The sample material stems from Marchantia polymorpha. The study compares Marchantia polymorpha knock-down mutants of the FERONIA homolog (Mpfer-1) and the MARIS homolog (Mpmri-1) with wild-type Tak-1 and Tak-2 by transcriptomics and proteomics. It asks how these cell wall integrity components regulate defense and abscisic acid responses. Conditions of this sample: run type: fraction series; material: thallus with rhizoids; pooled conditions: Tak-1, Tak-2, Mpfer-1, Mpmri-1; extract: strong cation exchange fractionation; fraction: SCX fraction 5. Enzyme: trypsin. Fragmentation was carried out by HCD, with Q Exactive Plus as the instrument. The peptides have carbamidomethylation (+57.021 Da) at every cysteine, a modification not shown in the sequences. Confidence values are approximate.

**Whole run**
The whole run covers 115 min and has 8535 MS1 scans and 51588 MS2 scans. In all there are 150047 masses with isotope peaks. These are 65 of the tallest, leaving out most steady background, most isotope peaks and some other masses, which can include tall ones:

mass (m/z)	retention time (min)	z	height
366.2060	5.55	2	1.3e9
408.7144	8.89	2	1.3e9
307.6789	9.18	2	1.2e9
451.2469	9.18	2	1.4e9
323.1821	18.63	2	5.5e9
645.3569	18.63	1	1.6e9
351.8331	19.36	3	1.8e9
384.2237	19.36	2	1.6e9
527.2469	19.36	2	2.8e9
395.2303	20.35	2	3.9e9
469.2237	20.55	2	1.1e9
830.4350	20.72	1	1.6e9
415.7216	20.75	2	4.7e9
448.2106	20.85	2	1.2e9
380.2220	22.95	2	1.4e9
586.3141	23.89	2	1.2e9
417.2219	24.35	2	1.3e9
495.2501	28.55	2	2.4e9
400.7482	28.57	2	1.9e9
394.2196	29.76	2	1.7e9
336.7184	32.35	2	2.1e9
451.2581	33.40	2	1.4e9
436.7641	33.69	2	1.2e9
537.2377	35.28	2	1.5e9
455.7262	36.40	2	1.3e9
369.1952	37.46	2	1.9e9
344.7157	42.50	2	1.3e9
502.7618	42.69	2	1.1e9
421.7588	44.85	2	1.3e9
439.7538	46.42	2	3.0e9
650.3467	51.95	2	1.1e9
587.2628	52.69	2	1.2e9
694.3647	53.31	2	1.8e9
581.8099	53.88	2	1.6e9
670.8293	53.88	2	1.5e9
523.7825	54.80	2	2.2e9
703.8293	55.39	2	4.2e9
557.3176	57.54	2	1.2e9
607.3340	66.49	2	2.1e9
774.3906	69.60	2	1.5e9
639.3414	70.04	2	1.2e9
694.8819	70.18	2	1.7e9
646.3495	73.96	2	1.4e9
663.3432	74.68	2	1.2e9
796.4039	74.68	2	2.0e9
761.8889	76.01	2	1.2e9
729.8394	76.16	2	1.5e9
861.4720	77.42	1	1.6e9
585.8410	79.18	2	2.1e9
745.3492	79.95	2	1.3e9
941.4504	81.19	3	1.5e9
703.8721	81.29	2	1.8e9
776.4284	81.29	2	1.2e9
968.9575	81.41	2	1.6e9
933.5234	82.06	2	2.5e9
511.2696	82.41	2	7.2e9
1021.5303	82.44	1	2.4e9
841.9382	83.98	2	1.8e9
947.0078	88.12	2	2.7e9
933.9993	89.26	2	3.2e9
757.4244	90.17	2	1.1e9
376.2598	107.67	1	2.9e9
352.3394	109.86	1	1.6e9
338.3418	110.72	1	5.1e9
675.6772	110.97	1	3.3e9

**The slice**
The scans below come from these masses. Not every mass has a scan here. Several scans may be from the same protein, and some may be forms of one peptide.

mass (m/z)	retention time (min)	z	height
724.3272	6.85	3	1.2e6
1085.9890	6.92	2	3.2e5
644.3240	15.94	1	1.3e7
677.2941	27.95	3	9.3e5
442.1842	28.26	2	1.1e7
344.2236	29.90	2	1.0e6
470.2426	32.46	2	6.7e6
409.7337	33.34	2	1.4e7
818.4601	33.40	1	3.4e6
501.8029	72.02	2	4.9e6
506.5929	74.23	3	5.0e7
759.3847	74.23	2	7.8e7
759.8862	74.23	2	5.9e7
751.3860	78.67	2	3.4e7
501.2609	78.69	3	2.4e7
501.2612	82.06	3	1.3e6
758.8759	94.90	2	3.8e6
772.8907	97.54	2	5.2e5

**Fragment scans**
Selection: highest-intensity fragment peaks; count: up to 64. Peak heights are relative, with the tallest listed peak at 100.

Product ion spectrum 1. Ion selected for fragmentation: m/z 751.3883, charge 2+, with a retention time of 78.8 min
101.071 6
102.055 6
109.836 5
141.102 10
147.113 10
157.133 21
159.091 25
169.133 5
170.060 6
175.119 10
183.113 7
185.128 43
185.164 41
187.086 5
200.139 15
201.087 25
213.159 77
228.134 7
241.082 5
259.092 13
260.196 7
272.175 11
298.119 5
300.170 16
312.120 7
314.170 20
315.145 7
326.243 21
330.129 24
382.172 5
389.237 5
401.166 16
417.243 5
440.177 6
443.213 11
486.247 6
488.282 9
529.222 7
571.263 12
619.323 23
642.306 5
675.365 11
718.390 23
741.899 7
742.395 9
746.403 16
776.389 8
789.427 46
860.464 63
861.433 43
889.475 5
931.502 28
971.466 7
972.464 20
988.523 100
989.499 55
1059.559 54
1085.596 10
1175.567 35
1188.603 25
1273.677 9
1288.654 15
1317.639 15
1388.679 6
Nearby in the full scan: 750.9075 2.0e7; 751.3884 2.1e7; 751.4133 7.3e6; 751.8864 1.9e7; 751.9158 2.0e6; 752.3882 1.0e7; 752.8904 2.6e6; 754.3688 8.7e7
Fragment assignments: [(175.12, "y1 +R"), (417.24, "y3 +LE"), (488.28, "y4 +A"), (619.32, "y5 +M"), (718.39, "y6 +V"), (789.43, "y7 +A"), (860.46, "y8 +A"), (931.50, "y9 +A"), (988.52, "y10 +G"), (1059.56, "y11 +A"), (1188.60, "y12 +E"), (1317.64, "y13 +E"), (1388.68, "y14 +A"), (185.13, "b2 +IA"), (314.17, "b3 +E"), (443.21, "b4 +E"), (642.31, "b7 +AGA"), (486.25, "y10-17^2"), (157.13, "a2"), (201.09, "internal AE"), (241.08, "internal EE-18"), (259.09, "internal EE"), (312.12, "internal AEE-18"), (330.13, "internal AEE"), (401.17, "internal AEEA"), (102.06, "imm. E")]
Peptide matches:
- IAEEAGAAAVMALER (confident)

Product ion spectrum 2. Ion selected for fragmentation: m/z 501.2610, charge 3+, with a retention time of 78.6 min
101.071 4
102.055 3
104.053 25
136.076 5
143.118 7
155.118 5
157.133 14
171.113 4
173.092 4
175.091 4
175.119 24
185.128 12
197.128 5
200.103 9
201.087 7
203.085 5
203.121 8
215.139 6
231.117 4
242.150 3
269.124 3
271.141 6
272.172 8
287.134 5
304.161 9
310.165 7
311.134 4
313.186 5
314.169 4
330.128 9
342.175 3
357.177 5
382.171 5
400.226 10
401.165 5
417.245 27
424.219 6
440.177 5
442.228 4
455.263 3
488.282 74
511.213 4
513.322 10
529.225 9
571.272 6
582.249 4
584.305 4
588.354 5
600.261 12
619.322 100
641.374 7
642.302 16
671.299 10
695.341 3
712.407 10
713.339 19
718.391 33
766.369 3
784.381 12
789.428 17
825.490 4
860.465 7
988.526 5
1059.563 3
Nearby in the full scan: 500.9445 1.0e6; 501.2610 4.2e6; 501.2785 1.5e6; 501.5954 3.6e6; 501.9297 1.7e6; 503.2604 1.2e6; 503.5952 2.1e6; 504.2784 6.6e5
The same neutral mass as scan 1, at another charge and at about the same time. The peaks in common include scan 1's y3, y4, y5, y6, y7, y8, y10 and y11.
Fragment assignments: [(175.12, "y1 +R"), (304.16, "y2 +E"), (417.25, "y3 +L"), (488.28, "y4 +A"), (619.32, "y5 +M"), (310.17, "y5^2"), (718.39, "y6 +V"), (789.43, "y7 +A"), (860.47, "y8 +A"), (988.53, "y10 +GA"), (1059.56, "y11 +A"), (185.13, "b2 +IA"), (314.17, "b3 +E"), (571.27, "b6 +EAG"), (713.34, "b8 +AA"), (784.38, "b9 +A"), (287.13, "y2-17"), (695.34, "b8-18"), (766.37, "b9-18"), (157.13, "a2"), (143.12, "internal AV-28"), (171.11, "internal AV"), (173.09, "internal AE-28"), (175.09, "internal MA-28"), (200.10, "internal AGA"), (201.09, "internal AE"), (203.09, "internal MA"), (203.12, "internal VM-28"), (231.12, "internal VM"), (242.15, "internal AAV"), (271.14, "internal AGAA"), (313.19, "internal AAAV"), (330.13, "internal AEE"), (401.17, "internal AEEA"), (102.06, "imm. E"), (104.05, "imm. M")]
Peptide matches:
- IAEEAGAAAVMALER (confident)
Further peaks fit a co-eluting peptide: EIAQYALAQIQPR (3+), giving y2 272.17, y3 400.23, b4 442.23, y5 641.37, y6 712.41, y7 825.49

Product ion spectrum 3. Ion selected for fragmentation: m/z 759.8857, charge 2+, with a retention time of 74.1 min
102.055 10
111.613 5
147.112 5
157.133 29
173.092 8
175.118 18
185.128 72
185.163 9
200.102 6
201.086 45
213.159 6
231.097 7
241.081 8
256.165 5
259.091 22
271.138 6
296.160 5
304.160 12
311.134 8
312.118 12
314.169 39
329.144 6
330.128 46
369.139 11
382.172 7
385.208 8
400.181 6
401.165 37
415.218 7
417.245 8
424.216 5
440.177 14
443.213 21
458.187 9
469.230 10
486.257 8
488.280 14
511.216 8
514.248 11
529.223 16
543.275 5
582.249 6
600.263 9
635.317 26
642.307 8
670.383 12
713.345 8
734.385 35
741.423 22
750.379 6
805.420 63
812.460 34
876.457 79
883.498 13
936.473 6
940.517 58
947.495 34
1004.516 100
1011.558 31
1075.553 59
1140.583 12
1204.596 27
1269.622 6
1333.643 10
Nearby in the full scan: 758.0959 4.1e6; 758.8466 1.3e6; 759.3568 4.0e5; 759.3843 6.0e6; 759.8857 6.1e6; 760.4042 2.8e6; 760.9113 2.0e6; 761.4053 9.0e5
Fragment assignments: [(175.12, "y1 +R"), (304.16, "y2 +E"), (417.25, "y3 +L"), (488.28, "y4 +A"), (635.32, "y5 +M[+15.9949]"), (734.39, "y6 +V"), (805.42, "y7 +A"), (876.46, "y8 +A"), (947.50, "y9 +A"), (1004.52, "y10 +G"), (1075.55, "y11 +A"), (1204.60, "y12 +E"), (1333.64, "y13 +E"), (185.13, "b2 +IA"), (314.17, "b3 +E"), (443.21, "b4 +E"), (514.25, "b5 +A"), (642.31, "b7 +GA"), (713.35, "b8 +A"), (670.38, "y6-64"), (741.42, "y7-64"), (812.46, "y8-64"), (883.50, "y9-64"), (940.52, "y10-64"), (1011.56, "y11-64"), (296.16, "b3-18"), (157.13, "a2"), (415.22, "a4"), (486.26, "a5"), (750.38, "precursor-18^2"), (173.09, "internal AE-28"), (200.10, "internal AGA"), (201.09, "internal AE"), (231.10, "internal EE-28"), (241.08, "internal EE-18"), (259.09, "internal EE"), (271.14, "internal AGAA"), (312.12, "internal AEE-18"), (329.14, "internal EAGA"), (330.13, "internal AEE"), (401.17, "internal AEEA"), (102.06, "imm. E")]
Peptide matches:
- IAEEAGAAAVM[+15.9949]ALER selected as M+1 (confident)

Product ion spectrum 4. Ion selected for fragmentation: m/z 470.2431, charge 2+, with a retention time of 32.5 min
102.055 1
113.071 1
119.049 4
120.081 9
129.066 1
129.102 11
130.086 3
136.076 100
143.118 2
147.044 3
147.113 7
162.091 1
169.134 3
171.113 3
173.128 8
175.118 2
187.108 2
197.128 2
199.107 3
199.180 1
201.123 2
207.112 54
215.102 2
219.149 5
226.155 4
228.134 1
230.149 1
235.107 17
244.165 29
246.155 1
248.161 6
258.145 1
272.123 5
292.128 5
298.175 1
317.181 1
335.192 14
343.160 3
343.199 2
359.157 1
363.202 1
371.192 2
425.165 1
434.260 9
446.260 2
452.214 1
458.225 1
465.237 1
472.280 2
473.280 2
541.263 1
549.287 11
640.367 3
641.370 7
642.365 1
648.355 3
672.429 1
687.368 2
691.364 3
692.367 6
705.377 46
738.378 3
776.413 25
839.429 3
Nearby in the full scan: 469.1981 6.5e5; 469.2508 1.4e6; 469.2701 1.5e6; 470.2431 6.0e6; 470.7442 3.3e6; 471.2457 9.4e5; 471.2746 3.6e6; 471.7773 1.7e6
Fragment assignments: [(147.11, "y1 +K"), (248.16, "y2 +T"), (335.19, "y3 +S"), (434.26, "y4 +V"), (549.29, "y5 +D"), (648.36, "y6 +V"), (705.38, "y7 +G"), (776.41, "y8 +A"), (235.11, "b2 +YA"), (292.13, "b3 +G"), (129.10, "y1-18"), (130.09, "y1-17"), (230.15, "y2-18"), (317.18, "y3-18"), (687.37, "y7-18"), (207.11, "a2"), (129.07, "internal AG"), (187.11, "internal VS"), (215.10, "internal VD"), (228.13, "internal AGV"), (272.12, "internal GVD"), (343.16, "internal AGVD"), (371.19, "internal GVDV"), (136.08, "imm. Y")]
Peptide matches:
- YAGVDVSTK (confident)

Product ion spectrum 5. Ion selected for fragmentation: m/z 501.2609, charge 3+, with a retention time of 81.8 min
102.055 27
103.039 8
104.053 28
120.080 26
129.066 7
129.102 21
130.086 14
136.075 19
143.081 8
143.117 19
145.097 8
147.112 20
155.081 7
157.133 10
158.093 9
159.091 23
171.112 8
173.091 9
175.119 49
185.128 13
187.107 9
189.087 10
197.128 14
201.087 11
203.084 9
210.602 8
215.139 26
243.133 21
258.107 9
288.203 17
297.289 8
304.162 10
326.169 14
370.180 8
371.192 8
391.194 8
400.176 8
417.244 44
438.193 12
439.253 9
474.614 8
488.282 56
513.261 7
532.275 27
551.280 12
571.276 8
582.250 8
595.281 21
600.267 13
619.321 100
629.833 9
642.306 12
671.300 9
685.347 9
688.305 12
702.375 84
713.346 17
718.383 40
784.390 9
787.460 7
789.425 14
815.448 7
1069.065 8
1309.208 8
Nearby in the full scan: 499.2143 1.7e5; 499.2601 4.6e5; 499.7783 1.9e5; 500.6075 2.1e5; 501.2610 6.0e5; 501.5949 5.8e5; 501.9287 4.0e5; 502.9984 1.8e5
Same precursor as scan 2, but 3 min later. Recurring here: that scan's b9, y1, y2, y3, y4, y5, y6 and y7.
Fragment assignments: [(175.12, "y1 +R"), (304.16, "y2 +E"), (417.24, "y3 +L"), (488.28, "y4 +A"), (619.32, "y5 +M"), (718.38, "y6 +V"), (789.43, "y7 +A"), (185.13, "b2 +IA"), (571.28, "b6"), (642.31, "b7 +A"), (713.35, "b8 +A"), (784.39, "b9 +A"), (158.09, "y1-17"), (157.13, "a2"), (685.35, "a8"), (258.11, "internal EAG"), (102.06, "imm. E"), (104.05, "imm. M")]
Peptide matches:
- IAEEAGAAAVMALER (confident)

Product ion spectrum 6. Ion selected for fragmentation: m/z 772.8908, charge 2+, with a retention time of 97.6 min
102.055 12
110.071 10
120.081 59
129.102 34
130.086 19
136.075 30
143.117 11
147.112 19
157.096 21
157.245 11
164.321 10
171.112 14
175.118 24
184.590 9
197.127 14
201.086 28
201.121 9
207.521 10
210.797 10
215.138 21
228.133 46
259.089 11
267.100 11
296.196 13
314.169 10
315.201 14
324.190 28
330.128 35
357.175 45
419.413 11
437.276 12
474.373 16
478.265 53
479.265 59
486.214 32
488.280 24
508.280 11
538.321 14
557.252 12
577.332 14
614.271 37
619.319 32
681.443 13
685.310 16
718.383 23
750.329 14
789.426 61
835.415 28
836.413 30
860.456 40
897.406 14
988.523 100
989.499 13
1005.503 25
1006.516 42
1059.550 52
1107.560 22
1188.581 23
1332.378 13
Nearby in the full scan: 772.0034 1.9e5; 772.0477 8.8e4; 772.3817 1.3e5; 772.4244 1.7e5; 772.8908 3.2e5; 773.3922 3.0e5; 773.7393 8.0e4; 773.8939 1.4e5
Against scan 1, this peptide measures about 43.01 Da heavier. Recurring here: scan 1's y4, y5, y6, y7, y8, y10, y11 and y12. Moved by the same mass: scan 1's b2 to 228.13, b3 to 357.18, b4 to 486.21, b7 to 685.31.
Fragment assignments: [(175.12, "y1 +R"), (488.28, "y4 +ALE"), (619.32, "y5 +M"), (718.38, "y6 +V"), (789.43, "y7 +A"), (860.46, "y8 +A"), (988.52, "y10 +GA"), (1059.55, "y11 +A"), (1188.58, "y12 +E"), (157.10, "b1 +[+43.0058]-I"), (228.13, "b2 +A"), (357.18, "b3 +E"), (486.21, "b4 +E"), (557.25, "b5 +A"), (614.27, "b6 +G"), (685.31, "b7 +A"), (129.10, "a1"), (143.12, "internal AV-28"), (171.11, "internal AV"), (201.09, "internal AE"), (259.09, "internal EE"), (314.17, "internal ALE"), (330.13, "internal AEE"), (102.06, "imm. E")]
Peptide matches:
- [+43.0058]-IAEEAGAAAVMALER (probable)

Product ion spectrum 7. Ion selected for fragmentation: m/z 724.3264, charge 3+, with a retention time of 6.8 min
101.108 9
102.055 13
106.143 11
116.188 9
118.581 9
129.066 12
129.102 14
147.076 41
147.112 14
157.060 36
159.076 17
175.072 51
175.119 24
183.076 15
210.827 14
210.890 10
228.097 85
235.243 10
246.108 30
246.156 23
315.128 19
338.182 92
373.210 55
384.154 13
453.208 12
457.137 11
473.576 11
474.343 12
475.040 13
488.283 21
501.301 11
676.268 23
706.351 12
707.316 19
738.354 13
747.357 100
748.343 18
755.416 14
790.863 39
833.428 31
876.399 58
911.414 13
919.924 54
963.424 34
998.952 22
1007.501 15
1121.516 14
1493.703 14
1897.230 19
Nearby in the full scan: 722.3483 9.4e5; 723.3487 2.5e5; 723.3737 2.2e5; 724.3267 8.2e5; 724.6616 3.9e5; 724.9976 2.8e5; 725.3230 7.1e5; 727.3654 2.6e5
Fragment assignments: [(147.11, "y1 +K"), (373.21, "y3 +PE"), (501.30, "y4 +K"), (833.43, "y8"), (1007.50, "y10 +SS"), (1493.70, "y15"), (747.36, "y15^2"), (790.86, "y16^2 +S"), (876.40, "y18^2 +GN"), (919.92, "y19^2 +S"), (963.42, "y20^2 +S"), (998.95, "y21^2 +A"), (175.07, "b2 +SS"), (246.11, "b3 +A"), (129.10, "y1-18"), (738.35, "y15-18^2"), (911.41, "y19-17^2"), (157.06, "b2-18"), (228.10, "b3-18"), (315.13, "b4-18"), (147.08, "a2"), (159.08, "internal SA"), (101.11, "imm. K"), (102.06, "imm. E")]
Peptide matches:
- SSASSGNSPSSTNSSSSTGKPEK (confident)

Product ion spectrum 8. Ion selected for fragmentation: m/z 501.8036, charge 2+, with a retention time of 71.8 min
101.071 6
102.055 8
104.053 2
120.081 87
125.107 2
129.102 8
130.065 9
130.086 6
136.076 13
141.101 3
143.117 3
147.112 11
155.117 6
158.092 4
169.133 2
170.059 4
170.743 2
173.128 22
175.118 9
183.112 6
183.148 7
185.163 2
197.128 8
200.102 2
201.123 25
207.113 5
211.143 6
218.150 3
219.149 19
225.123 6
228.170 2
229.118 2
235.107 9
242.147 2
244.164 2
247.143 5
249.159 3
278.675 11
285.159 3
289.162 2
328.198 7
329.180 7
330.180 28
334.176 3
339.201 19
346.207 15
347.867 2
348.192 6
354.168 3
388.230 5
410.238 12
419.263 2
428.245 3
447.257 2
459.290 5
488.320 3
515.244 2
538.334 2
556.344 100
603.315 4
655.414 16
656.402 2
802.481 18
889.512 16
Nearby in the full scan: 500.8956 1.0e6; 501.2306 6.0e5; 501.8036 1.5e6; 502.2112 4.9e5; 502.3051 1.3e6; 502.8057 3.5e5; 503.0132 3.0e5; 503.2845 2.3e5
Fragment assignments: [(147.11, "y1 +K"), (218.15, "y2 +A"), (346.21, "y3 +Q"), (459.29, "y4 +I"), (556.34, "y5 +P"), (278.68, "y5^2"), (655.41, "y6 +V"), (802.48, "y7 +F"), (889.51, "y8 +S"), (201.12, "b2 +LS"), (348.19, "b3 +F"), (447.26, "b4 +V"), (129.10, "y1-18"), (130.09, "y1-17"), (328.20, "y3-18"), (329.18, "y3-17"), (183.11, "b2-18"), (330.18, "b3-18"), (173.13, "a2"), (419.26, "a4"), (169.13, "internal VP-28"), (183.15, "internal PI-28"), (197.13, "internal VP"), (200.10, "internal QA"), (207.11, "internal SF-28"), (211.14, "internal PI"), (219.15, "internal FV-28"), (235.11, "internal SF"), (242.15, "internal IQ"), (247.14, "internal FV"), (334.18, "internal SFV"), (339.20, "internal PIQ"), (410.24, "internal PIQA"), (101.07, "imm. Q"), (120.08, "imm. F")]
Peptide matches:
- LSFVPIQAK (confident)

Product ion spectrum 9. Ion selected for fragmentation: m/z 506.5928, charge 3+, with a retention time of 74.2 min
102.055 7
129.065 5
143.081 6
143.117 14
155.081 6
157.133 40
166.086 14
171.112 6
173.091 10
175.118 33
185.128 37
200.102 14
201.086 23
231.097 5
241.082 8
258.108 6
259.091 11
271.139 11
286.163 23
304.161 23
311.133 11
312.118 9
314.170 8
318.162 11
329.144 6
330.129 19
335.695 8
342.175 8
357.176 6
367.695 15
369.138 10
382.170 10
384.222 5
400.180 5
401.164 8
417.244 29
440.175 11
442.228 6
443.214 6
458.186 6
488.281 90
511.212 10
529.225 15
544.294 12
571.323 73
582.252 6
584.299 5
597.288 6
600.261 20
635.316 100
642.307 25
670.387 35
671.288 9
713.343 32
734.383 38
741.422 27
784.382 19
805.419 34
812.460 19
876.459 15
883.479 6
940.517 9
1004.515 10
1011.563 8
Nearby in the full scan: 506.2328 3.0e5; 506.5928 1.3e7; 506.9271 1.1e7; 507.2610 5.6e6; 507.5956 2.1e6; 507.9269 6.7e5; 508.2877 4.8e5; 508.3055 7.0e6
Against scan 1, the neutral mass is about 15.99 Da heavier. Shared peaks include that scan's b2, b3, b4, b7, y1, y3 and y4. Moved by the same mass: scan 1's y5 to 635.32, y6 to 734.38, y7 to 805.42, y8 to 876.46, y10 to 1004.52.
Fragment assignments: [(175.12, "y1 +R"), (304.16, "y2 +E"), (417.24, "y3 +L"), (488.28, "y4 +A"), (635.32, "y5 +M[+15.9949]"), (318.16, "y5^2"), (734.38, "y6 +V"), (367.70, "y6^2"), (805.42, "y7 +A"), (876.46, "y8 +A"), (1004.52, "y10 +GA"), (185.13, "b2 +IA"), (314.17, "b3 +E"), (443.21, "b4 +E"), (642.31, "b7 +AGA"), (713.34, "b8 +A"), (784.38, "b9 +A"), (286.16, "y5-64^2"), (670.39, "y6-64"), (335.70, "y6-64^2"), (741.42, "y7-64"), (812.46, "y8-64"), (940.52, "y10-64"), (157.13, "a2"), (129.07, "internal AG"), (143.08, "internal AA"), (143.12, "internal AV-28"), (171.11, "internal AV"), (173.09, "internal AE-28"), (200.10, "internal AGA"), (201.09, "internal AE"), (231.10, "internal EE-28"), (241.08, "internal EE-18"), (258.11, "internal EAG"), (259.09, "internal EE"), (271.14, "internal AGAA"), (312.12, "internal AEE-18"), (329.14, "internal EAGA"), (330.13, "internal AEE"), (401.16, "internal AEEA"), (102.06, "imm. E")]
Peptide matches:
- IAEEAGAAAVM[+15.9949]ALER (confident)

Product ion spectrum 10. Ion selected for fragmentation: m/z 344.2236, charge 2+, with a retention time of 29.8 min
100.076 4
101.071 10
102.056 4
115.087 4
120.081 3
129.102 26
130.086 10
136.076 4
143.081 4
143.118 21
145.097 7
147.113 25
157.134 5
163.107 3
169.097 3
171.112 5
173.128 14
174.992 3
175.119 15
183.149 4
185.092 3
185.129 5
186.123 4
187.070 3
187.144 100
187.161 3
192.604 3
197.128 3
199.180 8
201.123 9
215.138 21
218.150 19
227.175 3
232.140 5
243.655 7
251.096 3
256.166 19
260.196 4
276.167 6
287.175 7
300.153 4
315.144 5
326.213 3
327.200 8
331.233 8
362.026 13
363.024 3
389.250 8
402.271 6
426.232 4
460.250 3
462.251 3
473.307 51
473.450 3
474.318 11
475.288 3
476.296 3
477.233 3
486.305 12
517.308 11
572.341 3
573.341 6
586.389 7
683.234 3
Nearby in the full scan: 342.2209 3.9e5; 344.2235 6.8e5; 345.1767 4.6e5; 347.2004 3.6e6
Fragment assignments: [(147.11, "y1 +K"), (218.15, "y2 +A"), (331.23, "y3 +L"), (402.27, "y4 +A"), (473.31, "y5 +A"), (586.39, "y6 +L"), (215.14, "b2 +TL"), (129.10, "y1-18"), (130.09, "y1-17"), (201.12, "y2-17"), (197.13, "b2-18"), (187.14, "a2"), (115.09, "internal AA-28"), (143.08, "internal AA"), (157.13, "internal LA-28"), (185.13, "internal LA"), (256.17, "internal LAA"), (327.20, "internal AALA")]
Peptide matches:
- TLAALAK (confident)

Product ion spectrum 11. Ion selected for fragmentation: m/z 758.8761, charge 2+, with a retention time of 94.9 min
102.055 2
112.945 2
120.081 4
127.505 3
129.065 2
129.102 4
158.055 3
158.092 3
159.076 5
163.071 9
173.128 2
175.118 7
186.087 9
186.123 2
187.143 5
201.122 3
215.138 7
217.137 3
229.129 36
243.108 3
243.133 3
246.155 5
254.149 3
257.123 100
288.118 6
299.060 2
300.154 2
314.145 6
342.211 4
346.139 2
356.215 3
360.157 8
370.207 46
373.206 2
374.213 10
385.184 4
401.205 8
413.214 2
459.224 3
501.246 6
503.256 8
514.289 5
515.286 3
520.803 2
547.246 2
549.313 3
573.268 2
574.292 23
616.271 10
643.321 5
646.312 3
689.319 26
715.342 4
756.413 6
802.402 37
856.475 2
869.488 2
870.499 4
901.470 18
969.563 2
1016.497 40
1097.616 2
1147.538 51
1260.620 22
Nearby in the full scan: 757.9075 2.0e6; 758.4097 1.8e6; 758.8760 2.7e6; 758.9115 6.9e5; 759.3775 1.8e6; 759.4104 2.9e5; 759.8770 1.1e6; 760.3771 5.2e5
Fragment assignments: [(175.12, "y1 +R"), (246.16, "y2 +A"), (374.21, "y3 +Q"), (503.26, "y4 +E"), (574.29, "y5 +A"), (689.32, "y6 +D"), (802.40, "y7 +I"), (901.47, "y8 +V"), (1016.50, "y9 +D"), (1147.54, "y10 +M"), (1260.62, "y11 +I"), (158.06, "b2 +[+43.0058]-GG"), (257.12, "b3 +V"), (370.21, "b4 +I"), (501.25, "b5 +M"), (616.27, "b6 +D"), (715.34, "b7 +V"), (158.09, "y1-17"), (229.13, "a3"), (342.21, "a4"), (300.15, "internal IDA"), (346.14, "internal MDV"), (360.16, "internal IMD"), (459.22, "internal VIMD"), (102.06, "imm. E")]
Peptide matches:
- [+43.0058]-GGVIMDVIDAEQAR (probable)

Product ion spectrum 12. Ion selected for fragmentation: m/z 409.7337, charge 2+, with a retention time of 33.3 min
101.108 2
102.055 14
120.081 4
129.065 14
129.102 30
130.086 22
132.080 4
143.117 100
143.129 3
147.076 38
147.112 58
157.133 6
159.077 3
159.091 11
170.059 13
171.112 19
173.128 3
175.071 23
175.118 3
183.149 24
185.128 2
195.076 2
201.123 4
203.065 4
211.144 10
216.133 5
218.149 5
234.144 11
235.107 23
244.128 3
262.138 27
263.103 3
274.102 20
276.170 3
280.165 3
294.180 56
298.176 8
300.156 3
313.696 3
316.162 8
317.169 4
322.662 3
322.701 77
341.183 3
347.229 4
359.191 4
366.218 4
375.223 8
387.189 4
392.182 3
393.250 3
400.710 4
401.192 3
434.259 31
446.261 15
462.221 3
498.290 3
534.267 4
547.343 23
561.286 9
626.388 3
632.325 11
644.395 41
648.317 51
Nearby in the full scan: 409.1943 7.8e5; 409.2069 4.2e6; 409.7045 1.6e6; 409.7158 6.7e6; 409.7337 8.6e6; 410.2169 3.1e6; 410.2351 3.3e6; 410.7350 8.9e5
Fragment assignments: [(147.11, "y1 +K"), (234.14, "y2 +S"), (347.23, "y3 +L"), (434.26, "y4 +S"), (547.34, "y5 +I"), (644.40, "y6 +P"), (322.70, "y6^2"), (366.22, "y7^2 +S"), (175.07, "b2 +SS"), (129.10, "y1-18"), (130.09, "y1-17"), (216.13, "y2-18"), (626.39, "y6-18"), (313.70, "y6-18^2"), (147.08, "a2"), (244.13, "a3"), (280.17, "internal SPI-18"), (298.18, "internal SPI"), (498.29, "internal PISLS"), (101.11, "imm. K")]
Peptide matches:
- SSPISLSK (confident)

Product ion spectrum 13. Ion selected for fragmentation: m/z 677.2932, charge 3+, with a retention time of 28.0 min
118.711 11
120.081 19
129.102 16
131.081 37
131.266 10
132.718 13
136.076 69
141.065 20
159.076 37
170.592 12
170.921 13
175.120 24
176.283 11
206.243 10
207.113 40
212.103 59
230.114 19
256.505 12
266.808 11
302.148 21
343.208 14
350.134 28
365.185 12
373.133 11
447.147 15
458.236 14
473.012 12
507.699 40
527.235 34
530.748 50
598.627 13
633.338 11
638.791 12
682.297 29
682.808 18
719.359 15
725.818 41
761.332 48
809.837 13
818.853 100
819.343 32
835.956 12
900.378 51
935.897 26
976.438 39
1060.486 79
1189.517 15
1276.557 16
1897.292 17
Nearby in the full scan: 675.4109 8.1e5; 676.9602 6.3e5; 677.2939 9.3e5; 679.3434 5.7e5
Fragment assignments: [(175.12, "y1 +R"), (719.36, "y6"), (1060.49, "y9 +PED"), (530.75, "y9^2"), (1189.52, "y10 +E"), (1276.56, "y11 +S"), (638.79, "y11^2"), (682.30, "y12^2 +S"), (725.82, "y13^2 +S"), (761.33, "y14^2 +A"), (818.85, "y15^2 +D"), (900.38, "y16^2 +Y"), (935.90, "y17^2 +A"), (159.08, "b2 +AS"), (230.11, "b3 +A"), (809.84, "y15-18^2"), (141.07, "b2-18"), (212.10, "b3-18"), (131.08, "a2"), (350.13, "internal AYD"), (136.08, "imm. Y")]
Peptide matches:
- ASAYDASSSEPEDKEASER selected as M+1 (confident)

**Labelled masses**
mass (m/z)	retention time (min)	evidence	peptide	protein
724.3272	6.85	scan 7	SSASSGNSPSSTNSSSSTGKPEK	DUF726 domain-containing protein (A0A176VNF0)
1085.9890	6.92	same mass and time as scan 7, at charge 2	SSASSGNSPSSTNSSSSTGKPEK	DUF726 domain-containing protein (A0A176VNF0)
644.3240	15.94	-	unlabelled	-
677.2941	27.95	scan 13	ASAYDASSSEPEDKEASER selected as M+1	DUF726 domain-containing protein (A0A176VNF0)
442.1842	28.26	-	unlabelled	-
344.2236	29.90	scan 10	TLAALAK	DUF726 domain-containing protein (A0A176VNF0)
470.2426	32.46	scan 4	YAGVDVSTK	Xaa-Pro aminopeptidase P (A0A176VE79)
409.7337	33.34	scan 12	SSPISLSK	Xaa-Pro aminopeptidase P (A0A176VE79)
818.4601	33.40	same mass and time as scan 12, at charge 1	SSPISLSK	Xaa-Pro aminopeptidase P (A0A176VE79)
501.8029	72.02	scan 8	LSFVPIQAK	Xaa-Pro aminopeptidase P (A0A176VE79)
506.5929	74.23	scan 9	IAEEAGAAAVM[+15.9949]ALER	pyridoxal 5'-phosphate synthase (glutamine hydrolyzing) (A0A176VQC0)
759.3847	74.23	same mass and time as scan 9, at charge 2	IAEEAGAAAVM[+15.9949]ALER	pyridoxal 5'-phosphate synthase (glutamine hydrolyzing) (A0A176VQC0)
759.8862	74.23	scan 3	IAEEAGAAAVM[+15.9949]ALER selected as M+1	pyridoxal 5'-phosphate synthase (glutamine hydrolyzing) (A0A176VQC0)
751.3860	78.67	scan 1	IAEEAGAAAVMALER	pyridoxal 5'-phosphate synthase (glutamine hydrolyzing) (A0A176VQC0)
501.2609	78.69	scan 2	IAEEAGAAAVMALER	pyridoxal 5'-phosphate synthase (glutamine hydrolyzing) (A0A176VQC0)
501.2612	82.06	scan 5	IAEEAGAAAVMALER	pyridoxal 5'-phosphate synthase (glutamine hydrolyzing) (A0A176VQC0)
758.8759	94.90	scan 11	[+43.0058]-GGVIMDVIDAEQAR	pyridoxal 5'-phosphate synthase (glutamine hydrolyzing) (A0A176VQC0)
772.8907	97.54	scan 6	[+43.0058]-IAEEAGAAAVMALER	pyridoxal 5'-phosphate synthase (glutamine hydrolyzing) (A0A176VQC0)

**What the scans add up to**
- Scans 1, 2, 3, 5, 6, 9 and 11: 2 peptides of pyridoxal 5'-phosphate synthase (glutamine hydrolyzing) (AXG93_2590s1040, A0A176VQC0). These scans cover residues 35-63 of its 383 residues.
- Scans 4, 8 and 12: 3 peptides of Xaa-Pro aminopeptidase P (AXG93_2062s1410, A0A176VE79). These scans cover residues 345-353, 497-504 and 749-757 of its 820 residues.
- Scans 7, 10 and 13: 3 peptides of DUF726 domain-containing protein (AXG93_2381s1060, A0A176VNF0). These scans cover residues 186-215 and 301-319 of its 781 residues.